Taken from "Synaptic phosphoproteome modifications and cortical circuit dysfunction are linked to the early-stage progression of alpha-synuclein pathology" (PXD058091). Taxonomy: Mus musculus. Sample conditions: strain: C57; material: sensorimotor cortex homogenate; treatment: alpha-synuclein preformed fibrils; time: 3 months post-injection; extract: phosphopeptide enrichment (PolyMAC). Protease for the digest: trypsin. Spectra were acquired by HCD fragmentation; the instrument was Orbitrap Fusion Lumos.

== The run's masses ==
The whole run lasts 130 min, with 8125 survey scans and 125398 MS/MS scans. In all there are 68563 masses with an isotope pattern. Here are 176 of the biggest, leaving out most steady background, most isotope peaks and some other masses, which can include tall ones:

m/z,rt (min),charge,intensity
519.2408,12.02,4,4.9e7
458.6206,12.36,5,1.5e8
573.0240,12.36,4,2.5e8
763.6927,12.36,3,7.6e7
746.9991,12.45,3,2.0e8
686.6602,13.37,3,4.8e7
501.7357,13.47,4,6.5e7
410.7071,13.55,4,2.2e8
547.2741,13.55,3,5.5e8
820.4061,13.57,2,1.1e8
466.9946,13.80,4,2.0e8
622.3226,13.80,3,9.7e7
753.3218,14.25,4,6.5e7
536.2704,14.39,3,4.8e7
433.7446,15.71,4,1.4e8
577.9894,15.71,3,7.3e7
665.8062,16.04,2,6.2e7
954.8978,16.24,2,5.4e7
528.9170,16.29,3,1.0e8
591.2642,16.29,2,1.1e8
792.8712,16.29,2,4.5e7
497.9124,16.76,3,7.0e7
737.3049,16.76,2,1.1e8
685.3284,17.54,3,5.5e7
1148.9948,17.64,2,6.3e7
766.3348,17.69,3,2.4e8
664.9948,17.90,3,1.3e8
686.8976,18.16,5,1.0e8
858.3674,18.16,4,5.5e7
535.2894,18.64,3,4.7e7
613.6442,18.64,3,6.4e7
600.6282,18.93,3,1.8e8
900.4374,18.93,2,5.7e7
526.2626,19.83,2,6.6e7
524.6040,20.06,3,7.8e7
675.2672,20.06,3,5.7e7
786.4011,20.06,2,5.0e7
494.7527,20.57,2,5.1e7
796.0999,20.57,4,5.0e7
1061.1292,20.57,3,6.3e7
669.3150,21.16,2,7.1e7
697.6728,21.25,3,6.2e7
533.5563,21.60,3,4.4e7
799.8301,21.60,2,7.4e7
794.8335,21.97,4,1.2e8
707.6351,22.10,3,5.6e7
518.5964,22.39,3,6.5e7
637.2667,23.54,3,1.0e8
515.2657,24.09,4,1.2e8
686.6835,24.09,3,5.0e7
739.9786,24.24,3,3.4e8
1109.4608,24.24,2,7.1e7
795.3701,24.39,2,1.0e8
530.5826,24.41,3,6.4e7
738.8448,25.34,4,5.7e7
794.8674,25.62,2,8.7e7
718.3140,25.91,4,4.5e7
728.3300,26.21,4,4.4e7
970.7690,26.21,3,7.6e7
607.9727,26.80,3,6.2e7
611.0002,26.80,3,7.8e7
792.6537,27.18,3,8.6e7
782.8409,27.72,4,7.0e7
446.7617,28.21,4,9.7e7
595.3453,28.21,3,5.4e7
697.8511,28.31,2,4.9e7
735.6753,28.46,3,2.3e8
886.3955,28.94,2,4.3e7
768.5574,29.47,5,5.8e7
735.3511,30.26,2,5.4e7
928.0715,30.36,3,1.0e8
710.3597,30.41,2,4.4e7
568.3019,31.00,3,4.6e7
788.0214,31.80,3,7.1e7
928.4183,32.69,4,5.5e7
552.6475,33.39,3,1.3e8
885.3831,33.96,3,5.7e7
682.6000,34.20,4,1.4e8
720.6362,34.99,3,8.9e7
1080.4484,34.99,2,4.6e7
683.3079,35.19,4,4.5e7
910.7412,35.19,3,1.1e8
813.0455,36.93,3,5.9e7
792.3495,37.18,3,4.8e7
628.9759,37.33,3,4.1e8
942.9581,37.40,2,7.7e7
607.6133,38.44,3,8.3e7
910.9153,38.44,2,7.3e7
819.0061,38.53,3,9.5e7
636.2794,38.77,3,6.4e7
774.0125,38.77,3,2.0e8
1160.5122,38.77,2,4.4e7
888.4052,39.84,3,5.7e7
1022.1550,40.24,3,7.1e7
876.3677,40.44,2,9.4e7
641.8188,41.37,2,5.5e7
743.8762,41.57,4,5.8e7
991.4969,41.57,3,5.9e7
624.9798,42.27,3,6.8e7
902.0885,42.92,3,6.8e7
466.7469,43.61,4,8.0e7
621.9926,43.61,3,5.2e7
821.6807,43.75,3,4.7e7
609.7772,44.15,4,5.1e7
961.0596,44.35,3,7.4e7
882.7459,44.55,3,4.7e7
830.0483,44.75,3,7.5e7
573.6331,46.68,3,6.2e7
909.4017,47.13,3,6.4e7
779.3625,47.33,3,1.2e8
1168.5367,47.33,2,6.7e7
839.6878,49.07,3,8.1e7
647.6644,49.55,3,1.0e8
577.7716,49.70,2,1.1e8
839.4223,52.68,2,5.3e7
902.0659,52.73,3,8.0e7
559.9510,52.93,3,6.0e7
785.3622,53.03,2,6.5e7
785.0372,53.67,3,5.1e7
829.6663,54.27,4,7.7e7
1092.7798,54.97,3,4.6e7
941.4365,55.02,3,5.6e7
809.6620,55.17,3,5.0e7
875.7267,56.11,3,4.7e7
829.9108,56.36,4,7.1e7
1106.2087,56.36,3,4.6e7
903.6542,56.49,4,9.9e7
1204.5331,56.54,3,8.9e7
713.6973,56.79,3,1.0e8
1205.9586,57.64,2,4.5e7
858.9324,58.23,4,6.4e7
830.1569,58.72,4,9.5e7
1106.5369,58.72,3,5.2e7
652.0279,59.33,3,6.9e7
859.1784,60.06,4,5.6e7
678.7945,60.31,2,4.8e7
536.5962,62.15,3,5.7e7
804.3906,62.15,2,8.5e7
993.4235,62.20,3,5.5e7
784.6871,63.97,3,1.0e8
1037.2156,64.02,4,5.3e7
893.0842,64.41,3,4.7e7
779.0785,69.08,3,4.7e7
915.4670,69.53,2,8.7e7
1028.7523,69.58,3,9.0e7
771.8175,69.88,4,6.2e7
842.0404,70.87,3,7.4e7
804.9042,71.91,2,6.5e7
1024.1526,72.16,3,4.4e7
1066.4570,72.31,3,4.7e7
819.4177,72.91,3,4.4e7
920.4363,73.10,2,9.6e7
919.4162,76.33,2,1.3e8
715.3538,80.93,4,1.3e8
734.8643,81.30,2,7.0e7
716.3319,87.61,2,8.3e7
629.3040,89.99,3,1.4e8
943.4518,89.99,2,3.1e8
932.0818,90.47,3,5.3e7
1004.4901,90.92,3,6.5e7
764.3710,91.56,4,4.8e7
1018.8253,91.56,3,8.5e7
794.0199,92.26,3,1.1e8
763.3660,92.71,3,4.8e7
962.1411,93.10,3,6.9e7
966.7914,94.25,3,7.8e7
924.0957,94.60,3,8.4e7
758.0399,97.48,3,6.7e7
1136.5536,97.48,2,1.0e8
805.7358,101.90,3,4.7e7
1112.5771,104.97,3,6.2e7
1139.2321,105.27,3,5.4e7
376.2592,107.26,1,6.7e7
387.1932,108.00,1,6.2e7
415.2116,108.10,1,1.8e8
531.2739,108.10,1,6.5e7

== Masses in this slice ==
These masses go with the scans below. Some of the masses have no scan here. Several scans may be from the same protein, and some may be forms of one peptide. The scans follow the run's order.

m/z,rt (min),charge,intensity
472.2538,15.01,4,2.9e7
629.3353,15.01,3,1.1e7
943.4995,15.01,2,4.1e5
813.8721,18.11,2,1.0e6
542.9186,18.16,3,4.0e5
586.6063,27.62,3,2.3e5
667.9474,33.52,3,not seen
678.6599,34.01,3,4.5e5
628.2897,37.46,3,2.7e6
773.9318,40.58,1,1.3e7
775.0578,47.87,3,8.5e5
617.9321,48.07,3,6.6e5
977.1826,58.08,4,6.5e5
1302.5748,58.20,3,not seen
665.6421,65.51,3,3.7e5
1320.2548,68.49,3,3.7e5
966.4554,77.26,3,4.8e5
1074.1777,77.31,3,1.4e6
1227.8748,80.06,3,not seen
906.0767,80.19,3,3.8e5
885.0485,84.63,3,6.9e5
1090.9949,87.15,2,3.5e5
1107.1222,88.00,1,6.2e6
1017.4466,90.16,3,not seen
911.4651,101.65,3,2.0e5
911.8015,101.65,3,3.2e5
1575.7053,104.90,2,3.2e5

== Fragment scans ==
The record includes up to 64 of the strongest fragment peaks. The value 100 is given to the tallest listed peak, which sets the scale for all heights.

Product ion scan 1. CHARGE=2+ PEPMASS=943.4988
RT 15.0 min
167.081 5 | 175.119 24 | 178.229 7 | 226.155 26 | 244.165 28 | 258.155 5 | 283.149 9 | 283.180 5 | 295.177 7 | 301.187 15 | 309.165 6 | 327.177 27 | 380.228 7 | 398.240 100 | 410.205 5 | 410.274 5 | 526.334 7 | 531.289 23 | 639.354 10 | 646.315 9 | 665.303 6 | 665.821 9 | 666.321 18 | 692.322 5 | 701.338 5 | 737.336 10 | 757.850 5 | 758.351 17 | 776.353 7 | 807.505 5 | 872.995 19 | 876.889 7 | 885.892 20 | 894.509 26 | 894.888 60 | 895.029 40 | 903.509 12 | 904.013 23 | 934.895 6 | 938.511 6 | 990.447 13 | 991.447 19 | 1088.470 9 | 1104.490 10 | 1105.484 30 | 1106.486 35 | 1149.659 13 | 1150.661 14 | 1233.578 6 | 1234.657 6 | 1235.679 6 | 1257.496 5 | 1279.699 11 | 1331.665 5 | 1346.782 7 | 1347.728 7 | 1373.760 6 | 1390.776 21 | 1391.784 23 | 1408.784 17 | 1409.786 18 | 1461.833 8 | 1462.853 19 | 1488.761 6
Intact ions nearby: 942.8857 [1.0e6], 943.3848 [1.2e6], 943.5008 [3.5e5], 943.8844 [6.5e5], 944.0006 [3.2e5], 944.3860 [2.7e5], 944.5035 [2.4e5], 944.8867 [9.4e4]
Sequences that fit:
#1 RTS[+79.9663]PSKPSSAPALKPGPK (fairly confident)
From: Microtubule-associated protein 4 (Map4, P27546)
Peaks accounted for: 226.155 (y2-H2O), 244.165 (y2), 258.155 (b2), 301.187 (y3), 327.177 (b3-H3PO4), 380.228 (y4-H2O), 398.240 (y4), 410.274 (int PALK), 526.334 (y5), 639.354 (b6-H3PO4), 737.336 (b6), 807.505 (y8), 894.509 (precursor-H3PO4^2), 990.447 (b9-H2O), 1149.659 (y12), 1150.661 (y12 iso1), 1346.782 (y14-H2O), 1390.776 (b14-H3PO4), 1391.784 (b14-H3PO4 iso1), 1461.833 (y15), 1488.761 (b14)

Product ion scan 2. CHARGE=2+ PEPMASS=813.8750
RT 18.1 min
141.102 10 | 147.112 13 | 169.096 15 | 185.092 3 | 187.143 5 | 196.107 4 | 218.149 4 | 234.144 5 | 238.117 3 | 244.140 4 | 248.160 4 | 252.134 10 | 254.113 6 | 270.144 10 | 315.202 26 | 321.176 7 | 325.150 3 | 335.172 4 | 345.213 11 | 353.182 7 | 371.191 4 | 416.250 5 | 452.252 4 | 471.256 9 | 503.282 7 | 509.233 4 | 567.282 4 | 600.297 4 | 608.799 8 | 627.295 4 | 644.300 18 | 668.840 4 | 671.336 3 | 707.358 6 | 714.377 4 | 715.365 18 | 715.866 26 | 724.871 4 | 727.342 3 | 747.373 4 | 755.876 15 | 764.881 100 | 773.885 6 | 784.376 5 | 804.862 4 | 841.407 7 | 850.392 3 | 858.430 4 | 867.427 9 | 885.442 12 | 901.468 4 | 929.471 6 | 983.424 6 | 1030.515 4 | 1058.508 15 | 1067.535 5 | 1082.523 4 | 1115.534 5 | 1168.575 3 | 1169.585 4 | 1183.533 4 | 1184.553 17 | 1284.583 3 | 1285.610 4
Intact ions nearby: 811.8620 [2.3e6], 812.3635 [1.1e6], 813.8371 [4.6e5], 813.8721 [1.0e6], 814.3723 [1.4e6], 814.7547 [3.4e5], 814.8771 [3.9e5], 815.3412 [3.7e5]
Sequences that fit:
#1 RSPSTDITAEGS[+79.9663]PTK (confident)
From: Potassium voltage-gated channel subfamily KQT member 5 (Kcnq5, Q9JK45)
Peaks accounted for: 147.112 (y1), 185.092 (int SP), 244.140 (b2), 248.160 (y2), 345.213 (y3), 471.256 (y5-H3PO4), 600.297 (y6-H3PO4), 644.300 (b6), 671.336 (y7-H3PO4), 764.881 (precursor-H3PO4^2), 804.862 (precursor-H2O^2), 841.407 (b8-NH3), 858.430 (b8), 901.468 (a9), 929.471 (b9), 1030.515 (a10), 1058.508 (b10), 1115.534 (b11), 1184.553 (b12-H3PO4)

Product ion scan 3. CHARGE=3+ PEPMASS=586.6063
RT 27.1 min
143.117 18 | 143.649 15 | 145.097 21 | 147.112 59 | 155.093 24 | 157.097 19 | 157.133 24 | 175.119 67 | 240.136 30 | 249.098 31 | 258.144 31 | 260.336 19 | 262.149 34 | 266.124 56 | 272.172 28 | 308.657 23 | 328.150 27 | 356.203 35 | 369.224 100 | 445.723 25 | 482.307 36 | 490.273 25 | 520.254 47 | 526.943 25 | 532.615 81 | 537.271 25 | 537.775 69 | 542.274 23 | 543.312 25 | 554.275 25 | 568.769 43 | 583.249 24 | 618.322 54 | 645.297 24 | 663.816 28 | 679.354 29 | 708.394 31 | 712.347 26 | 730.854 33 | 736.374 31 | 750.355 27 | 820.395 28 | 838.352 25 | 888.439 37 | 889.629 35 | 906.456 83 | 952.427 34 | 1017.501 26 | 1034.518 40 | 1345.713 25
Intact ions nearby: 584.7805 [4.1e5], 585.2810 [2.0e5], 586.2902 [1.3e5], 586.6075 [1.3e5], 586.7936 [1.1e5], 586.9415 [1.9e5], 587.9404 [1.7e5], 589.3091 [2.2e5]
Sequences that fit:
#1 AQRPPEGM[+15.9949]S[+79.9663]PELPPR (confident)
From: non-specific serine/threonine protein kinase (Lmtk3, A0A3B2WCD2)
Peaks accounted for: 175.119 (y1), 272.172 (y2), 356.203 (b3), 369.224 (y3), 482.307 (y4), 679.354 (b6), 736.374 (b7), 952.427 (b9-H3PO4)

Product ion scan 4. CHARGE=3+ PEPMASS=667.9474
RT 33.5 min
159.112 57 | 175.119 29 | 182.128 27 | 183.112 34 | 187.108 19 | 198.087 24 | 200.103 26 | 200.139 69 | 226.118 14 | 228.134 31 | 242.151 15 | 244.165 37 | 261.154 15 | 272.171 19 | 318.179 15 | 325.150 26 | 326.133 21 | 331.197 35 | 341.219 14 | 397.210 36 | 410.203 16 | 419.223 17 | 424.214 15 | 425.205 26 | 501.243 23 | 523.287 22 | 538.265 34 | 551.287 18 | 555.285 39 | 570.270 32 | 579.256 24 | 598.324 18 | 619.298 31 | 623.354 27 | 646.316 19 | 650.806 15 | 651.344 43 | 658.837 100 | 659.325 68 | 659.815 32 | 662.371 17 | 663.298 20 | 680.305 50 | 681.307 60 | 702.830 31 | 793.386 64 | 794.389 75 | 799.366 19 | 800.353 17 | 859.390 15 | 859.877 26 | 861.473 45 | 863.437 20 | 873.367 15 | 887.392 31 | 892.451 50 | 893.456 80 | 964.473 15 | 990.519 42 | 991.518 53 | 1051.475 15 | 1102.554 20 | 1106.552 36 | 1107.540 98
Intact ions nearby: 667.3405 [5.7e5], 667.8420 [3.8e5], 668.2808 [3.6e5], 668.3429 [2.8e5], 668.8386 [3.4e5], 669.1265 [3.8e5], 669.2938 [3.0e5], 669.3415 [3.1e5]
Sequences that fit:
#1 SVS[+79.9663]EDSPLGYSHTEGNSR (tentative)
#2 S[+79.9663]VSEDSPLGYSHTEGNSR (doubtful)
#3 SVSEDS[+79.9663]PLGYSHTEGNSR (doubtful)
#4 SVSEDSPLGY[+79.9663]SHTEGNSR (doubtful)
The fragments leave the site open.
From: Probable ubiquitin carboxyl-terminal hydrolase MINDY-4 (Mindy4, Q3UQI9)
Peaks accounted for, taking the likeliest candidate: 159.112 (a2), 175.119 (y1), 187.108 (b2), 650.806 (y12-NH3^2), 659.325 (y12^2), 663.298 (y6), 702.830 (y13^2), 800.353 (y7), 859.390 (y16-H3PO4^2), 887.392 (y8)
Looks chimeric with: QVDVVITC[+57.0215]TGNK, 2+, precursor 667.34. Ions: 228.134 (b2), 261.154 (y2), 318.179 (y3), 419.223 (y4), 579.256 (y5), 680.305 (y6), 793.386 (y7), 892.451 (y8), 991.518 (y9), 1106.552 (y10)

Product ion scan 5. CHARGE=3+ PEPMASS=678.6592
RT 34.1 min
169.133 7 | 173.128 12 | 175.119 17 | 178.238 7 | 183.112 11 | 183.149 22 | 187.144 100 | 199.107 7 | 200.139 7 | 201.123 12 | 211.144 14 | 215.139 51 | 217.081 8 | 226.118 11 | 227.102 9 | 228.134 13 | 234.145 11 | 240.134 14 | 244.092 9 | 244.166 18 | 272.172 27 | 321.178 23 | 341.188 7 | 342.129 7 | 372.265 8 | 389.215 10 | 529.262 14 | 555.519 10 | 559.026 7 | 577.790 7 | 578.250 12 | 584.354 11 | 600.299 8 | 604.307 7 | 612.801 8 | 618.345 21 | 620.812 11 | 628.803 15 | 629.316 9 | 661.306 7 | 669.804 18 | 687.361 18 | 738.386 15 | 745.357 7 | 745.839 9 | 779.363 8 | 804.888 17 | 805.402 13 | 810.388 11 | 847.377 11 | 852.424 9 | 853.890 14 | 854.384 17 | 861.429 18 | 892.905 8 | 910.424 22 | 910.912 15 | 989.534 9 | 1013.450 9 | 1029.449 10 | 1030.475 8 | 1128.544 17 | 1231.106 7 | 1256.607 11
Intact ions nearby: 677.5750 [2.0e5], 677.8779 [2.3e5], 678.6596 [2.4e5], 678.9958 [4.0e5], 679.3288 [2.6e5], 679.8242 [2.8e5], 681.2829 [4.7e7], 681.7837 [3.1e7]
Sequences that fit:
#1 TLLSETSSQSSKS[+79.9663]PSLSSK (leaning)
#2 TLLSETSSQSS[+79.9663]KSPSLSSK (doubtful)
The fragments leave the site open.
From: Ubiquitin carboxyl-terminal hydrolase 24 (Usp24, B1AY13)
Peaks accounted for, taking the likeliest candidate: 187.144 (a2), 215.139 (b2), 234.145 (y2), 321.178 (y3), 618.345 (y6), 687.361 (y7-H3PO4), 745.839 (y14^2), 804.888 (y16-H3PO4^2), 861.429 (y17-H3PO4^2), 910.424 (y17^2), 989.534 (y10-H3PO4)

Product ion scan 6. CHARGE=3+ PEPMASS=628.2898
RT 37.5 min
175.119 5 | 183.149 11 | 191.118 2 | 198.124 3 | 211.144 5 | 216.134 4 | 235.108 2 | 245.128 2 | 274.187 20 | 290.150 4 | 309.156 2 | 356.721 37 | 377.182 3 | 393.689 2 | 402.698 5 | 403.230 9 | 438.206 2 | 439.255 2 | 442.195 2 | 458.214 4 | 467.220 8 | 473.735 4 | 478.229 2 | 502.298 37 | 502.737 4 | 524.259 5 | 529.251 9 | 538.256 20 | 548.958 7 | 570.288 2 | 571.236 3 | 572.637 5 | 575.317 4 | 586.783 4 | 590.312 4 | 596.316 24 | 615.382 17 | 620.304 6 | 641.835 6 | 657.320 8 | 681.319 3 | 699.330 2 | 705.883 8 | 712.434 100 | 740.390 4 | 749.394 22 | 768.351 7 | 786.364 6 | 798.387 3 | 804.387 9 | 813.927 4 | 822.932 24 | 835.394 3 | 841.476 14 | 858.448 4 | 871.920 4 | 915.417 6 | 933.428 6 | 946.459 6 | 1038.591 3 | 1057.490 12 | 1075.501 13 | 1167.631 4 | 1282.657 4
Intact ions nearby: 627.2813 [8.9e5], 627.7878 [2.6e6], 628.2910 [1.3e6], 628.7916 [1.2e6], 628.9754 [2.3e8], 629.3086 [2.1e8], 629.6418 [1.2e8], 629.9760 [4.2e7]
Sequences that fit:
#1 RNTT[+79.9663]PTGAAPPAGM[+15.9949]TSTR (doubtful)
#2 RNTTPT[+79.9663]GAAPPAGM[+15.9949]TSTR (doubtful)
#3 RNT[+79.9663]TPTGAAPPAGM[+15.9949]TSTR (doubtful)
The fragments leave the site open.
From: Microtubule-associated protein 4 (Map4, P27546), if the peptide is right
Peaks accounted for, taking the likeliest candidate: 175.119 (y1), 458.214 (y9-H2O^2), 467.220 (y9^2), 502.737 (y10^2), 529.251 (y11-H2O^2), 538.256 (y11^2), 915.417 (y9-H2O), 933.428 (y9), 1057.490 (y11-H2O), 1075.501 (y11)

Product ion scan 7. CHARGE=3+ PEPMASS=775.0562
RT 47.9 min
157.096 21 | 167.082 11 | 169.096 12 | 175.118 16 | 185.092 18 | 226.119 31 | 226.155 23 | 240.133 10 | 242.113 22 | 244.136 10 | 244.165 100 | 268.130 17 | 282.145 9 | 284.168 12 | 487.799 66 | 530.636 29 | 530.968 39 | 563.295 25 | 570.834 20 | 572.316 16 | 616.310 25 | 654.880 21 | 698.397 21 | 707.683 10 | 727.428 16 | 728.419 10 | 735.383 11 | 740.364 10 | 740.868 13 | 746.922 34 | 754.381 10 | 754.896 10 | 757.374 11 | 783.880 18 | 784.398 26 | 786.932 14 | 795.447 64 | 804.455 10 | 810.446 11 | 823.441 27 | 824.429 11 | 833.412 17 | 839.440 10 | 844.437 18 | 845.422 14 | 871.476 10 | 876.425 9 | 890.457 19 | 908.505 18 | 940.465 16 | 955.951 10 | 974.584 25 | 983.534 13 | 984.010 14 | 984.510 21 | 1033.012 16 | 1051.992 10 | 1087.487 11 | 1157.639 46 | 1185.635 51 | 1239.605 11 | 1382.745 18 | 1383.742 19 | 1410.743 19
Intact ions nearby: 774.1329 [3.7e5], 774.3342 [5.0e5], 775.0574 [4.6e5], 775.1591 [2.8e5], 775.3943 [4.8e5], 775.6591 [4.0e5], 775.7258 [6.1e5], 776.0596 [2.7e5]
Sequences that fit:
#1 ATSPSTLVSTGPSSRS[+79.9663]PATTLPK (leaning)
#2 ATSPSTLVSTGPSS[+79.9663]RSPATTLPK (doubtful)
#3 ATSPSTLVSTGPSSRSPAT[+79.9663]TLPK (doubtful)
The fragments leave the site open.
From: Microtubule-associated protein 4 (Map4, P27546), if the peptide is right
Peaks accounted for, taking the likeliest candidate: 226.155 (y2-H2O), 242.113 (b3-H2O), 244.165 (y2), 727.428 (y7), 740.364 (y14^2), 740.868 (y14^2 iso1), 783.880 (y15^2), 833.412 (y16^2), 844.437 (b9), 876.425 (y8-H2O), 940.465 (y18^2), 983.534 (y20-H3PO4^2), 984.010 (y19^2), 984.510 (b11-H2O)

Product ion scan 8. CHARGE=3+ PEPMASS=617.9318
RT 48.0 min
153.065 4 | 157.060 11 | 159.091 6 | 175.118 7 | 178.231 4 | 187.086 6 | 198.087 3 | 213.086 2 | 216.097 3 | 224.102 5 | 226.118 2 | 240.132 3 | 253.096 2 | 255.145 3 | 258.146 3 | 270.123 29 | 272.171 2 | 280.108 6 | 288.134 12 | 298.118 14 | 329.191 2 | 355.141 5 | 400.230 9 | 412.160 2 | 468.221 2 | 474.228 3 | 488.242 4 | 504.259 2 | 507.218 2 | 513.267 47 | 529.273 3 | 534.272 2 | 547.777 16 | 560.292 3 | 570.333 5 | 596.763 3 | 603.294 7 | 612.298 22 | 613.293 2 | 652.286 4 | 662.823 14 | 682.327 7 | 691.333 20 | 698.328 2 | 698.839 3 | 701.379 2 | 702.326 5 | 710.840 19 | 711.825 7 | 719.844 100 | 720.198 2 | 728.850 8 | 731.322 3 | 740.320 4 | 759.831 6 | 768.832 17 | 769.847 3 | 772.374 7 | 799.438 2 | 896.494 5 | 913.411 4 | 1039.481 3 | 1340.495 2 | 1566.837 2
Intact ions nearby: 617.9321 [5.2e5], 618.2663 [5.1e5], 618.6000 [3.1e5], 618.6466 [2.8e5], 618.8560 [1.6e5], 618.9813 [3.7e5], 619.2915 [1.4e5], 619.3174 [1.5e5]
Sequences that fit:
#1 EWGGTES[+79.9663]PRGWEAGPR (confident)
From: non-specific serine/threonine protein kinase (Lmtk3, A0A3B2WCD2)
Peaks accounted for: 159.091 (imm(W)), 175.118 (y1), 198.087 (int GGT-H2O), 216.097 (int GGT), 226.118 (int AGP), 255.145 (y2-NH3), 272.171 (y2), 288.134 (a2), 298.118 (b2-H2O), 329.191 (y3), 355.141 (b3-H2O), 400.230 (y4), 412.160 (b4-H2O), 504.259 (y9-H2O^2), 513.267 (y9^2), 529.273 (y5), 547.777 (y10-H3PO4^2), 596.763 (y10^2), 612.298 (y11-H3PO4^2), 652.286 (y11-H2O^2), 662.823 (y12-H3PO4^2), 691.333 (y13-H3PO4^2), 698.328 (y6-NH3), 719.844 (y14-H3PO4^2), 731.322 (y13-H2O^2), 740.320 (y13^2), 759.831 (y14-H2O^2), 768.832 (y14^2), 772.374 (y7)

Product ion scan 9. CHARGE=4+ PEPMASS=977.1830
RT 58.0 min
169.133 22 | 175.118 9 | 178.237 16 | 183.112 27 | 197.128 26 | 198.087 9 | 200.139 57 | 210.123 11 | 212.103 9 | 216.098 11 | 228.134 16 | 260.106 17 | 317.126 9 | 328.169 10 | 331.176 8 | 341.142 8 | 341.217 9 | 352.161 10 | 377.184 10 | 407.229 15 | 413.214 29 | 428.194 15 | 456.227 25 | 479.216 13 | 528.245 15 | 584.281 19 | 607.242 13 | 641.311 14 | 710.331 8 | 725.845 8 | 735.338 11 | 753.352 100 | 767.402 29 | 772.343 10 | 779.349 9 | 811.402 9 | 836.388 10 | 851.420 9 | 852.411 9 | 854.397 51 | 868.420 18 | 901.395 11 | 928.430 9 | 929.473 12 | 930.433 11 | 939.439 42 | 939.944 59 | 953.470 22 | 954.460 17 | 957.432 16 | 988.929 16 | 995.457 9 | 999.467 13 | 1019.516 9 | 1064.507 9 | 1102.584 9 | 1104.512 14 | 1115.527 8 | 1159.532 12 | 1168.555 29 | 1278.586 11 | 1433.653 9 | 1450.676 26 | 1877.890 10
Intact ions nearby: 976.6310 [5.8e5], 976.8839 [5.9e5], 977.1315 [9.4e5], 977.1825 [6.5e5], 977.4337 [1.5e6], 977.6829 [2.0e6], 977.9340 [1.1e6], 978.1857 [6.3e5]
Sequences that fit:
#1 QVPVMQGAGMQGASMQGGSQPGGFS[+79.9663]PGQSQVTPQDHEK (fairly confident)
From: BetaCstF-64 variant 3 (Cstf2, B3V097)
Peaks accounted for: 169.133 (int VP-CO), 197.128 (int VP), 198.087 (int SQ-H2O), 200.139 (a2), 210.123 (b2-H2O), 212.103 (int PGG), 216.098 (int SQ), 228.134 (b2), 260.106 (int MQ), 317.126 (int MQG), 328.169 (int PVM), 341.142 (int PQD), 377.184 (y6^2), 407.229 (b4-NH3), 413.214 (y3), 456.227 (int PVMQ), 528.245 (y4), 584.281 (int PVMQGA), 607.242 (int PQDHE), 725.845 (y13^2), 735.338 (y6-H2O), 753.352 (y6), 811.402 (b8), 836.388 (y7-H2O), 851.420 (b9-NH3), 854.397 (y7), 868.420 (b9), 939.439 (y18-H3PO4^2), 939.944 (y18-H3PO4^2 iso1), 953.470 (y8), 999.467 (b10), 1064.507 (y9-NH3), 1168.555 (y10), 1278.586 (y11-H2O), 1433.653 (y13-NH3), 1450.676 (y13), 1877.890 (y18-H3PO4)

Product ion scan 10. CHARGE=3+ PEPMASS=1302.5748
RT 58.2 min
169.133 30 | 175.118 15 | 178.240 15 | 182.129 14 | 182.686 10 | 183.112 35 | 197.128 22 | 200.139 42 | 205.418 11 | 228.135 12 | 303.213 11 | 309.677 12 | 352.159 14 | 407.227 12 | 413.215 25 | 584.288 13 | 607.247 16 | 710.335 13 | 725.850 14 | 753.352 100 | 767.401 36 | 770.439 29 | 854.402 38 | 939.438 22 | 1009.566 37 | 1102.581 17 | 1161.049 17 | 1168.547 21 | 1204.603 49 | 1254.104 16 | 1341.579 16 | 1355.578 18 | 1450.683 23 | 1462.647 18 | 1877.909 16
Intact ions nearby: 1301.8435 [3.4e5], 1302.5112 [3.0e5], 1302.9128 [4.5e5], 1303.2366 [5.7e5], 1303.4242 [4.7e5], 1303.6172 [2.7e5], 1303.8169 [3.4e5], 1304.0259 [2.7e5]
The same neutral mass as scan 9, at another charge and at about the same time. Shared peaks include that scan's b2, y3, y6, y7, y10, y13 and y13^2.
Sequences that fit:
#1 QVPVMQGAGMQGASMQGGSQPGGFS[+79.9663]PGQSQVTPQDHEK (tentative)
From: BetaCstF-64 variant 3 (Cstf2, B3V097), if the peptide is right
Peaks accounted for: 169.133 (int VP-CO), 197.128 (int VP), 200.139 (a2), 228.135 (b2), 407.227 (b4-NH3), 413.215 (y3), 584.288 (int PVMQGA), 607.247 (int PQDHE), 725.850 (y13^2), 753.352 (y6), 854.402 (y7), 939.438 (y18-H3PO4^2), 1168.547 (y10), 1450.683 (y13)

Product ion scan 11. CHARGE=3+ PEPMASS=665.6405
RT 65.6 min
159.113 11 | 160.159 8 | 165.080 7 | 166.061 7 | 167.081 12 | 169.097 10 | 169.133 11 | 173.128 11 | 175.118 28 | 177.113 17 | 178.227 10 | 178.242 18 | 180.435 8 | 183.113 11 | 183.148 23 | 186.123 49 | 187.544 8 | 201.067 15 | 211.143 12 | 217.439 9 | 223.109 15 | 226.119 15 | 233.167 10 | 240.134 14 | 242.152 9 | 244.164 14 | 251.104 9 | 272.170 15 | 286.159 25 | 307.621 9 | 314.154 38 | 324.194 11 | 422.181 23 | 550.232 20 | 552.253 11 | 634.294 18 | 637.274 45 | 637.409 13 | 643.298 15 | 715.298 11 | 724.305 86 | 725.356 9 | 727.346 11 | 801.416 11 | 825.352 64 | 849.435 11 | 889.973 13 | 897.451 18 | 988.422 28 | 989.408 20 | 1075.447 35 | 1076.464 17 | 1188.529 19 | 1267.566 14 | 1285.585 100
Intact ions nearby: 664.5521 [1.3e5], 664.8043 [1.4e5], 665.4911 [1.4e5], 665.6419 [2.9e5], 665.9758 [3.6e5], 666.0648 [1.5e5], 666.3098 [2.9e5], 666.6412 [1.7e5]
Sequences that fit:
#1 MS[+79.9663]LLGKPLSYTSSQSC[+57.0215]R (confident)
From: Potassium voltage-gated channel subfamily KQT member 5 (Kcnq5, Q9JK45)
Peaks accounted for: 175.118 (y1), 183.148 (int PL-CO), 186.123 (int GK), 201.067 (b2-H3PO4), 211.143 (int PL), 223.109 (int SY-CO), 251.104 (int SY), 314.154 (b3-H3PO4), 422.181 (y3), 550.232 (y4), 634.294 (y11-H2O^2), 637.274 (y5), 643.298 (y11^2), 724.305 (y6), 727.346 (y13-NH3^2), 825.352 (y7), 988.422 (y8), 1075.447 (y9), 1188.529 (y10), 1267.566 (y11-H2O), 1285.585 (y11)

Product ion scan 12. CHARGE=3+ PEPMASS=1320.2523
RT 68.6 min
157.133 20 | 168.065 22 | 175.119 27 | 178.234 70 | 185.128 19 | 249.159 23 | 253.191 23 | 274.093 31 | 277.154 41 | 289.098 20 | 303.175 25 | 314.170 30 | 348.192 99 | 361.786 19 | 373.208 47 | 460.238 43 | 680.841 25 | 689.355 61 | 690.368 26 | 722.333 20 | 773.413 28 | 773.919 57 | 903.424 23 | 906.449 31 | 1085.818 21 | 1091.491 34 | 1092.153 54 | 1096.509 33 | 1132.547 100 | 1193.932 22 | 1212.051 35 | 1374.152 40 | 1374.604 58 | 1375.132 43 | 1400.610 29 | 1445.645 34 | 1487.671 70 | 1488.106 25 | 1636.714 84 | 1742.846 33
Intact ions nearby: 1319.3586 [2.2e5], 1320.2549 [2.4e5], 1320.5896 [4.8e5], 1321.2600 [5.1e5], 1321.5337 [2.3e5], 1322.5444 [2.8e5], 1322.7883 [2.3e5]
Sequences that fit:
#1 ALYLEPSDGVS[+79.9663]PTQETGEAQSQDDERSALDVASEQR (doubtful)
#2 ALYLEPSDGVSPTQET[+79.9663]GEAQSQDDERSALDVASEQR (doubtful)
#3 ALYLEPSDGVSPT[+79.9663]QETGEAQSQDDERSALDVASEQR (doubtful)
#4 ALYLEPSDGVSPTQETGEAQS[+79.9663]QDDERSALDVASEQR (doubtful)
The fragments leave the site open.
From: Myotubularin-related protein 5 (Sbf1, Q6ZPE2), if the peptide is right
Peaks accounted for, taking the likeliest candidate: 157.133 (a2), 175.119 (y1), 185.128 (b2), 303.175 (y2), 348.192 (b3), 680.841 (y12^2), 689.355 (y6), 903.424 (y16^2), 1636.714 (y30^2)

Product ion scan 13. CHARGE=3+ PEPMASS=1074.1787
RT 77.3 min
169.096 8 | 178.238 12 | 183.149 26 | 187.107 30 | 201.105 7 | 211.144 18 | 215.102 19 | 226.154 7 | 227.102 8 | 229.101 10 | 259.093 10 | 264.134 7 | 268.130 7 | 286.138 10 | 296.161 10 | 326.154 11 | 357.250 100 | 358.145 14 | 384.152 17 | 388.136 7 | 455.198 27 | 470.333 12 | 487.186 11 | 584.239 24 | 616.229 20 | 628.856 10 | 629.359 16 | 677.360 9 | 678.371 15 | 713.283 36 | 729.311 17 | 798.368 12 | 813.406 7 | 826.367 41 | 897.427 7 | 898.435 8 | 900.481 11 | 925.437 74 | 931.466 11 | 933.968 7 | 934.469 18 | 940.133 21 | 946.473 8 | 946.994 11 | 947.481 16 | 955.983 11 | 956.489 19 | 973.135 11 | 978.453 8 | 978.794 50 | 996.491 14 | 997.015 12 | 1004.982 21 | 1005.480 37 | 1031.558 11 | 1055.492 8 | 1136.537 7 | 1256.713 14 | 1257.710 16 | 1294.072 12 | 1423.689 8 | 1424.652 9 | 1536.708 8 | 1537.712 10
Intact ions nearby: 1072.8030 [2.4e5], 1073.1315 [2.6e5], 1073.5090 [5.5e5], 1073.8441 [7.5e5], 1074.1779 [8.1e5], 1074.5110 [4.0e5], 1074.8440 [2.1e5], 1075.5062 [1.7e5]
Sequences that fit:
#1 DVAPPMEEEIVPGNDTTS[+79.9663]PKETETTLPIK with an M+2 precursor (leaning)
#2 DVAPPMEEEIVPGNDT[+79.9663]TSPKETETTLPIK with an M+2 precursor (doubtful)
#3 DVAPPMEEEIVPGN[+0.9840]DTTS[+79.9663]PKETETTLPIK with an M+1 precursor (doubtful)
#4 DVAPPMEEEIVPGNDTT[+79.9663]SPKETETTLPIK with an M+2 precursor (doubtful)
From: Microtubule-associated protein 4 (Map4, P27546)
Peaks accounted for, taking the likeliest candidate: 187.107 (a2), 215.102 (b2), 268.130 (b3-H2O), 286.138 (b3), 326.154 (int PPM), 357.250 (y3), 358.145 (int PME), 384.152 (int PGND), 388.136 (int EEE), 455.198 (int PPME), 470.333 (y4), 487.186 (int PMEE), 584.239 (int PPMEE), 616.229 (int PMEEE), 628.856 (y11^2), 629.359 (y11^2 iso1), 713.283 (int PPMEEE), 729.311 (int PMEEEI), 813.406 (y14^2), 955.983 (y18-H3PO4^2), 956.489 (y18-H3PO4^2 iso1), 1004.982 (y18^2), 1005.480 (y18^2 iso1), 1031.558 (y9), 1256.713 (y11), 1257.710 (y11 iso1), 1423.689 (y12), 1536.708 (b28^2)

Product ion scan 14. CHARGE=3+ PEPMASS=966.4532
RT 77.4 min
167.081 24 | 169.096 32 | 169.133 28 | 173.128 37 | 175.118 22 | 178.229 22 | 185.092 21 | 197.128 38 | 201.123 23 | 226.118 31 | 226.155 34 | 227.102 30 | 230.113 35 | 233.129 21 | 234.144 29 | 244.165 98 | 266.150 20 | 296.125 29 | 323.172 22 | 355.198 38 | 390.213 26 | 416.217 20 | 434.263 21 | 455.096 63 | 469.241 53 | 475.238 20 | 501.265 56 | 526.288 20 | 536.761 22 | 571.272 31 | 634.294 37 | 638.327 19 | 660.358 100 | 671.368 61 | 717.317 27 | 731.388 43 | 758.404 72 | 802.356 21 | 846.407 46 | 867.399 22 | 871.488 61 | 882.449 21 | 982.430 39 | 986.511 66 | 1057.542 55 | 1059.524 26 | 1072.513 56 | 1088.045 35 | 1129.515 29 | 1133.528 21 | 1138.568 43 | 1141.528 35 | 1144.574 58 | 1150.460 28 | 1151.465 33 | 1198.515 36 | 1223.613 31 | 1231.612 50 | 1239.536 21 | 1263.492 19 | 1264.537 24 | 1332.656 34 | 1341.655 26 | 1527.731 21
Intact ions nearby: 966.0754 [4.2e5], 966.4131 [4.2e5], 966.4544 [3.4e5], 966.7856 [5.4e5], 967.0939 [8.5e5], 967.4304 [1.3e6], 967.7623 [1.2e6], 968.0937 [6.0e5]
Sequences that fit:
#1 SLGTGAPVIESPYGESIS[+79.9663]PEDAPESISK (fairly confident)
From: BetaCstF-64 variant 3 (Cstf2, B3V097)
Peaks accounted for: 173.128 (a2), 201.123 (b2), 226.118 (int GAP), 230.113 (int TGA), 234.144 (y2), 416.217 (b5), 434.263 (y4), 469.241 (b6-H2O), 526.288 (int PVIES), 536.761 (y10^2), 571.272 (y11-H3PO4^2), 660.358 (y6), 731.388 (y7), 846.407 (y8), 1072.513 (y10), 1141.528 (y11-H3PO4), 1239.536 (y11), 1341.655 (y13-H3PO4), 1527.731 (b16-H2O)

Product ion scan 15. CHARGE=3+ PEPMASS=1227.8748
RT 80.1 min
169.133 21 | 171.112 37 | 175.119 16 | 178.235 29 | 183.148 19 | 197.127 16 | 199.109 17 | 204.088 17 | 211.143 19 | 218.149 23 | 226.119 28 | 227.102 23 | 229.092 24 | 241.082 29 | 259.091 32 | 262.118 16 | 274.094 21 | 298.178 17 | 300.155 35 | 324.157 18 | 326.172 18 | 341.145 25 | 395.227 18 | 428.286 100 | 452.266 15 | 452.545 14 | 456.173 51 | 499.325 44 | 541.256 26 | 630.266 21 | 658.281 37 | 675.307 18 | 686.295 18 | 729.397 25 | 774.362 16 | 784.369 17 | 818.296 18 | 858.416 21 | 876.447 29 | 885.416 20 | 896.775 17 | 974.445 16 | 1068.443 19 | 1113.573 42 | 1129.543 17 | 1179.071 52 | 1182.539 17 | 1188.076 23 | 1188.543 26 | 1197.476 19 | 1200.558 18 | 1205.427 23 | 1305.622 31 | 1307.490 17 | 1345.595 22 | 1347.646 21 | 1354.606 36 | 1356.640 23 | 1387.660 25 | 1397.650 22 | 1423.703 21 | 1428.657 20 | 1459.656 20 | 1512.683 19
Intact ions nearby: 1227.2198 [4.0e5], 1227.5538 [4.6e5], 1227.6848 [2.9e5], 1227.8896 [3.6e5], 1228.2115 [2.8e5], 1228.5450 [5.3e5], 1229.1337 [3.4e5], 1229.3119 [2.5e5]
Sequences that fit:
#1 VAEFNNVT[+79.9663]PLSEEEVTSVKDMS[+79.9663]PSAETEAPLAK with an M+2 precursor (tentative)
#2 VAEFNNVTPLSEEEVTS[+79.9663]VKDMS[+79.9663]PSAETEAPLAK with an M+2 precursor (doubtful)
#3 VAEFNNVTPLSEEEVT[+79.9663]SVKDMS[+79.9663]PSAETEAPLAK with an M+2 precursor (doubtful)
#4 VAEFNNVTPLS[+79.9663]EEEVTSVKDMS[+79.9663]PSAETEAPLAK with an M+2 precursor (doubtful)
The fragments leave the site open.
From: Microtubule-associated protein 4 (Map4, P27546)
Peaks accounted for, taking the likeliest candidate: 171.112 (b2), 218.149 (y2), 298.178 (int PLS), 300.155 (b3), 428.286 (y4), 499.325 (y5), 658.281 (b6-NH3), 675.307 (b6), 1113.573 (y11), 1354.606 (y25-NH3^2), 1428.657 (y14-H3PO4)

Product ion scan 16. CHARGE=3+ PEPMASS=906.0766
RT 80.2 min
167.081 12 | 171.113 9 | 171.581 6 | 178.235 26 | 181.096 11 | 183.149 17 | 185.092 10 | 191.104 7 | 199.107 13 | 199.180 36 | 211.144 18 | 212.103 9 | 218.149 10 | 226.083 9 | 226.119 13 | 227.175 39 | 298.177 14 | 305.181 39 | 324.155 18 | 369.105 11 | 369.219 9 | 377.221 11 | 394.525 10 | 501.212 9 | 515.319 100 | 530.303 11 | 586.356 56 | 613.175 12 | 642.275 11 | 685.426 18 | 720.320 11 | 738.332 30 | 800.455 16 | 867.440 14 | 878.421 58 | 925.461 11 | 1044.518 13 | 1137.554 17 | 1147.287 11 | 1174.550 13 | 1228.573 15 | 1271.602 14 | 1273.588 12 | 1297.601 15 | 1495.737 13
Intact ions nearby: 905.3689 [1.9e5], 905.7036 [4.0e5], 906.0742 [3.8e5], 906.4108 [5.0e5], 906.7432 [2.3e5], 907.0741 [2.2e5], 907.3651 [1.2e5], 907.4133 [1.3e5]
Sequences that fit:
#1 LILTDNGSAPTFC[+57.0215]S[+79.9663]DDEDVAPLSAK (leaning)
#2 LILTDNGS[+79.9663]APTFC[+57.0215]SDDEDVAPLSAK (doubtful)
The fragments leave the site open.
From: Protein FAM193A (Fam193a, Q8CGI1), if the peptide is right
Peaks accounted for, taking the likeliest candidate: 171.113 (int VA), 181.096 (int PT-H2O), 183.149 (int PL-CO), 199.107 (int PT), 199.180 (a2), 211.144 (int PL), 218.149 (y2), 227.175 (b2), 298.177 (int PLS), 305.181 (y3), 515.319 (y5), 586.356 (y6), 685.426 (y7), 800.455 (y8), 1044.518 (y10), 1228.573 (y12-H3PO4)

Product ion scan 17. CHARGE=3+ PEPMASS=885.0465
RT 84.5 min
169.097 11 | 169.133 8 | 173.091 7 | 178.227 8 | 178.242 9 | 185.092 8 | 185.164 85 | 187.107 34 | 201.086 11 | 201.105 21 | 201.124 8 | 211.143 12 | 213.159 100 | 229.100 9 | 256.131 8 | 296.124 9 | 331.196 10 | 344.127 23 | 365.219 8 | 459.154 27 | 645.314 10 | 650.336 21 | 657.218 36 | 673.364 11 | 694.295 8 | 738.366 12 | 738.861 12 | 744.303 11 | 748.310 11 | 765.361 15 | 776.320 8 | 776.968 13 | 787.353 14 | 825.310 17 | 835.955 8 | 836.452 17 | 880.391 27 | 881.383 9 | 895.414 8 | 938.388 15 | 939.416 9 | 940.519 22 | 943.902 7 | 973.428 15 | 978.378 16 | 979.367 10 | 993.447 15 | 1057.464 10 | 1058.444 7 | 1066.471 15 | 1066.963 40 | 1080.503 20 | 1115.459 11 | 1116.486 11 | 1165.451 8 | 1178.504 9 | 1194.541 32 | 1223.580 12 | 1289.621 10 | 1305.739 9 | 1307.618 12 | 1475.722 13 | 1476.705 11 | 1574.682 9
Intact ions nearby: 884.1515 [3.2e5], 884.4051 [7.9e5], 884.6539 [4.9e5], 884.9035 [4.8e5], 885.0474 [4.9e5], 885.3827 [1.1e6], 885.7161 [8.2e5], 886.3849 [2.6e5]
Sequences that fit:
#1 LVLPMDDS[+79.9663]EPALNSLDDTRHS[+79.9663]PA (fairly confident)
#2 LVLPMDDS[+79.9663]EPALNSLDDT[+79.9663]RHSPA (doubtful)
The fragments leave the site open.
From: Sodium/hydrogen exchanger 6 (Slc9a6, A1L3P4)
Peaks accounted for, taking the likeliest candidate: 169.097 (y2-H2O), 185.164 (a2), 187.107 (y2), 201.105 (int PM-CO), 201.124 (int SL), 211.143 (int LP), 213.159 (b2), 229.100 (int PM), 256.131 (y3-H3PO4), 344.127 (int PMD), 459.154 (int PMDD), 650.336 (y6-H3PO4), 694.295 (y12-H2O^2), 738.366 (y14-H3PO4^2), 748.310 (y6), 765.361 (y7-H3PO4), 787.353 (y14^2), 880.391 (y8-H3PO4), 943.902 (y17-H3PO4^2), 978.378 (y8), 1080.503 (y10-H3PO4), 1115.459 (y20-H3PO4^2), 1194.541 (y11-H3PO4), 1307.618 (y12-H3PO4), 1475.722 (y14-H3PO4)

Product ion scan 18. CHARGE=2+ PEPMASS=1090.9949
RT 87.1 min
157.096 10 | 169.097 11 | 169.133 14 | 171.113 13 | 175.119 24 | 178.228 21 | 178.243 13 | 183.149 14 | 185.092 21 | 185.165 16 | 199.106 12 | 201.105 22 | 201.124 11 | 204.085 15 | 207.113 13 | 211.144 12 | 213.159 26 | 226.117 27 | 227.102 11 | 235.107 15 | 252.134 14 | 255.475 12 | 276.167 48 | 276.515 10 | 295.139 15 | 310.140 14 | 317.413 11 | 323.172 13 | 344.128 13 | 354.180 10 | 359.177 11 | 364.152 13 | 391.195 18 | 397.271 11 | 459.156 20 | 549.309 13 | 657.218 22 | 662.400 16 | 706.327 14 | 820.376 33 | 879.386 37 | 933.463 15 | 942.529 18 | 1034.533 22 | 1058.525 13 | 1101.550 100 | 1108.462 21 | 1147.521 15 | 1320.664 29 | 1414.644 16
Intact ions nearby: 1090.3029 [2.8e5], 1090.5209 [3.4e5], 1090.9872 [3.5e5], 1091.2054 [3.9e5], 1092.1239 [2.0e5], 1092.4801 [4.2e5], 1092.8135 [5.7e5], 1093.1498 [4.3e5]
Sequences that fit:
#1 LVLPMDDS[+79.9663]EPALNSLDDTR (confident)
From: Sodium/hydrogen exchanger 6 (Slc9a6, A1L3P4)
Peaks accounted for: 175.119 (y1), 185.165 (a2), 213.159 (b2), 276.167 (y2), 344.128 (int PMD), 391.195 (y3), 459.156 (int PMDD), 706.327 (y6), 820.376 (y7), 879.386 (y16-H3PO4^2), 933.463 (y8), 1101.550 (y10), 1414.644 (y13-H3PO4)

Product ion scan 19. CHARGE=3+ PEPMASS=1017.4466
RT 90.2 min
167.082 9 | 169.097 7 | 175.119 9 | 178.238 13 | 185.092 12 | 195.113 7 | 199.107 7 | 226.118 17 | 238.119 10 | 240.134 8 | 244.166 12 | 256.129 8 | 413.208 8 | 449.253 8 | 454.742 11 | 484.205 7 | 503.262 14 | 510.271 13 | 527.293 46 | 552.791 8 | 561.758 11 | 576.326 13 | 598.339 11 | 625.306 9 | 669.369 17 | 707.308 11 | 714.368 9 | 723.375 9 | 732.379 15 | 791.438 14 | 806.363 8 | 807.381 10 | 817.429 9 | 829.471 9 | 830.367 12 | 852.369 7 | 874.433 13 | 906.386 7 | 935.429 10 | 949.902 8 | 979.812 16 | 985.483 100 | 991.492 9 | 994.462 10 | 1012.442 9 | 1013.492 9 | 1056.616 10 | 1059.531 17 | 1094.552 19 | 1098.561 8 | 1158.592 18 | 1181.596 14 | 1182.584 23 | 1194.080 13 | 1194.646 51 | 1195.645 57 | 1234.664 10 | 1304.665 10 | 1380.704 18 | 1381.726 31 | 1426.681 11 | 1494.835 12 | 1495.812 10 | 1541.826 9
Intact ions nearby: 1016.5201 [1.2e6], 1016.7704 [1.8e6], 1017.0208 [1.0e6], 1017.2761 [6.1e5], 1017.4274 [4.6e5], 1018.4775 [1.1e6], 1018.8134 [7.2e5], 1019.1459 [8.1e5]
Sequences that fit: not identified

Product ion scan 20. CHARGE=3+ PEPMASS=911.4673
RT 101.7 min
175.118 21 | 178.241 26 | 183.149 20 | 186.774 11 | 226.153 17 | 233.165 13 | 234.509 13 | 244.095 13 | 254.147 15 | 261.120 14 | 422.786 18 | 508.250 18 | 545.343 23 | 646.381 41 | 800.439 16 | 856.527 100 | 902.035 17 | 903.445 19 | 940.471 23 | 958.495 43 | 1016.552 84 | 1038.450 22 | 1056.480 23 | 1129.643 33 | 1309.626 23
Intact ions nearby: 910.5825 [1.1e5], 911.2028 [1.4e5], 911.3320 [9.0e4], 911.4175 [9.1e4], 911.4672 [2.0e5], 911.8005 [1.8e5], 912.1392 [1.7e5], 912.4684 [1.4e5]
Sequences that fit:
#1 EEIS[+79.9663]PHLAVPGVFFIC[+57.0215]PLTGVTLR (fairly confident)
From: UBX domain-containing protein 6 (Ubxn6, Q99PL6)
Peaks accounted for: 175.118 (y1), 545.343 (y5), 856.527 (y8), 958.495 (b9-H3PO4), 1016.552 (y9), 1056.480 (b9), 1129.643 (y10), 1309.626 (b12)

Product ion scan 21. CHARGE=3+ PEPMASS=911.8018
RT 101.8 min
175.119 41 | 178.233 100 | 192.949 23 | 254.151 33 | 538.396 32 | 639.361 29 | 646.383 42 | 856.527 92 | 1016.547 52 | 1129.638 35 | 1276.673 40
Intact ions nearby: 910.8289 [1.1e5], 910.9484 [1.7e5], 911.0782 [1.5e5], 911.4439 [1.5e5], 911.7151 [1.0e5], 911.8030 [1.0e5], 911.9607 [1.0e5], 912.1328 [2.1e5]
Sequences that fit:
#1 EEIS[+79.9663]PHLAVPGVFFIC[+57.0215]PLTGVTLR with an M+1 precursor (tentative)
From: UBX domain-containing protein 6 (Ubxn6, Q99PL6), if the peptide is right
Peaks accounted for: 175.119 (y1), 254.151 (int VPG), 646.383 (y6), 856.527 (y8), 1016.547 (y9), 1129.638 (y10)

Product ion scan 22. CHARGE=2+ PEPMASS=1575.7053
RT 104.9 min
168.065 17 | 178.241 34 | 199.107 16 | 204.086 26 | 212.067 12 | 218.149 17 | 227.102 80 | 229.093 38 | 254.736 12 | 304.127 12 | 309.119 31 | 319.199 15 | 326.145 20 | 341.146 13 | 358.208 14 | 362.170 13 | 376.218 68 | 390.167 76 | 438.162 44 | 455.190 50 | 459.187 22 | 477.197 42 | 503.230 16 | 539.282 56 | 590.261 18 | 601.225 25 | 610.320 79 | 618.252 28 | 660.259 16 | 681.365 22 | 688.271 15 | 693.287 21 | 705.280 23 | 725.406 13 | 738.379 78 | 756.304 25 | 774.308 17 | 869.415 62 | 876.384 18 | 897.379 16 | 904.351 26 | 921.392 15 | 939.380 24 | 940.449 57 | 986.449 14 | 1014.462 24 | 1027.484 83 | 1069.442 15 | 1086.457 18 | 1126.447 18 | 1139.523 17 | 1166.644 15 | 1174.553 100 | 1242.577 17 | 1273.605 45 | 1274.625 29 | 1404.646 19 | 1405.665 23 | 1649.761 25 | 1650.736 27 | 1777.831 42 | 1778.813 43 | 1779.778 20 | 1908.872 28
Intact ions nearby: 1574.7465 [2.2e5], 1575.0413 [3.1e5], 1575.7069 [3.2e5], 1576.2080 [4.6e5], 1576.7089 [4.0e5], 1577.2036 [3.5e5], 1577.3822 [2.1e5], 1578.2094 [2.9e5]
Sequences that fit:
#1 NNPEYSSFFGVMGASSAMVFSAMGAAYGTAK (confident)
From: V-type proton ATPase 16 kDa proteolipid subunit c (Atp6v0c, P63082)
Peaks accounted for: 199.107 (int PE-CO), 212.067 (b2-NH3), 218.149 (y2), 227.102 (int PE), 229.093 (b2), 309.119 (b3-NH3), 319.199 (y3), 326.145 (b3), 341.146 (int NPE), 358.208 (y4-H2O), 376.218 (y4), 390.167 (int PEY), 438.162 (b4-NH3), 455.190 (b4), 477.197 (int PEYS), 539.282 (y5), 601.225 (b5-NH3), 610.320 (y6), 618.252 (b5), 681.365 (y7), 705.280 (b6), 738.379 (y8), 774.308 (b7-H2O), 869.415 (y9), 939.380 (b8), 940.449 (y10), 1027.484 (y11), 1069.442 (b9-NH3), 1086.457 (b9), 1126.447 (b10-NH3), 1174.553 (y12), 1273.605 (y13), 1404.646 (y14), 1649.761 (y17), 1777.831 (y19), 1908.872 (y20)

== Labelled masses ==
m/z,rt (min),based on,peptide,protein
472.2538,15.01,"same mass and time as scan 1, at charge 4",RTS[+79.9663]PSKPSSAPALKPGPK,Map4
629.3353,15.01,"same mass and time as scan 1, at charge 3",RTS[+79.9663]PSKPSSAPALKPGPK,Map4
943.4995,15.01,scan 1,RTS[+79.9663]PSKPSSAPALKPGPK,Map4
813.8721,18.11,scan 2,RSPSTDITAEGS[+79.9663]PTK,Kcnq5
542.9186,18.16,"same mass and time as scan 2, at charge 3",RSPSTDITAEGS[+79.9663]PTK,Kcnq5
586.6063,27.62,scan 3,AQRPPEGM[+15.9949]S[+79.9663]PELPPR,Lmtk3
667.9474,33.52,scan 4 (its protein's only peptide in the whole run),SVS[+79.9663]EDSPLGYSHTEGNSR (site uncertain),Mindy4 (rests on one peptide)
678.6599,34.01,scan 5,TLLSETSSQSSKS[+79.9663]PSLSSK (site uncertain),Usp24
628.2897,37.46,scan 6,RNTT[+79.9663]PTGAAPPAGM[+15.9949]TSTR (only a guess),"Map4, if the peptide is right"
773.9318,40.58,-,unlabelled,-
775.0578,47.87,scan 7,ATSPSTLVSTGPSSRS[+79.9663]PATTLPK (uncertain),"Map4, if the peptide is right"
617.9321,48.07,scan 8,EWGGTES[+79.9663]PRGWEAGPR,Lmtk3
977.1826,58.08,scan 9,QVPVMQGAGMQGASMQGGSQPGGFS[+79.9663]PGQSQVTPQDHEK,Cstf2
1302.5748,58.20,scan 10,QVPVMQGAGMQGASMQGGSQPGGFS[+79.9663]PGQSQVTPQDHEK (uncertain),"Cstf2, if the peptide is right"
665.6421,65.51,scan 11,MS[+79.9663]LLGKPLSYTSSQSC[+57.0215]R,Kcnq5
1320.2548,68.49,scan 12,ALYLEPSDGVS[+79.9663]PTQETGEAQSQDDERSALDVASEQR (only a guess),"Sbf1, if the peptide is right"
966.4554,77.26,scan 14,SLGTGAPVIESPYGESIS[+79.9663]PEDAPESISK,Cstf2
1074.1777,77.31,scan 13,DVAPPMEEEIVPGNDTTS[+79.9663]PKETETTLPIK with an M+2 precursor (modification uncertain),Map4
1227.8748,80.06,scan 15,VAEFNNVT[+79.9663]PLSEEEVTSVKDMS[+79.9663]PSAETEAPLAK with an M+2 precursor (site uncertain),Map4
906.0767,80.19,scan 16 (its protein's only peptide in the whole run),LILTDNGSAPTFC[+57.0215]S[+79.9663]DDEDVAPLSAK (uncertain),"Fam193a, if the peptide is right (rests on one peptide)"
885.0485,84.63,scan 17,LVLPMDDS[+79.9663]EPALNSLDDTRHS[+79.9663]PA (site uncertain),Slc9a6
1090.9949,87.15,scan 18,LVLPMDDS[+79.9663]EPALNSLDDTR,Slc9a6
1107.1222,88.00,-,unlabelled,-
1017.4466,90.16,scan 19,unlabelled,-
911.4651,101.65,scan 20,EEIS[+79.9663]PHLAVPGVFFIC[+57.0215]PLTGVTLR,Ubxn6
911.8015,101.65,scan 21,EEIS[+79.9663]PHLAVPGVFFIC[+57.0215]PLTGVTLR with an M+1 precursor (uncertain),"Ubxn6, if the peptide is right"
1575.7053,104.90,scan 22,NNPEYSSFFGVMGASSAMVFSAMGAAYGTAK,Atp6v0c

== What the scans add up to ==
- Scans 1, 13 and 15: 3 peptides of Microtubule-associated protein 4 (Map4, P27546). These scans cover residues 328-356, 496-528 and 758-775 of its 1125 residues. Scans 6 and 7 may belong here too.
- Scans 2 and 11: 2 peptides of Potassium voltage-gated channel subfamily KQT member 5 (Kcnq5, Q9JK45). These scans cover residues 88-104 and 447-461 of its 933 residues.
- Scans 3 and 8: 2 peptides of non-specific serine/threonine protein kinase (Lmtk3, A0A3B2WCD2). These scans cover residues 224-238 and 1013-1028 of its 1446 residues.
- Scans 9 and 14: 2 peptides of BetaCstF-64 variant 3 (Cstf2, B3V097). These scans cover residues 103-130 and 553-590 of its 630 residues. Scan 10 may belong here too.
- Scans 17 and 18: 2 peptides of Sodium/hydrogen exchanger 6 (Slc9a6, A1L3P4). These scans cover residues 680-702 of its 702 residues.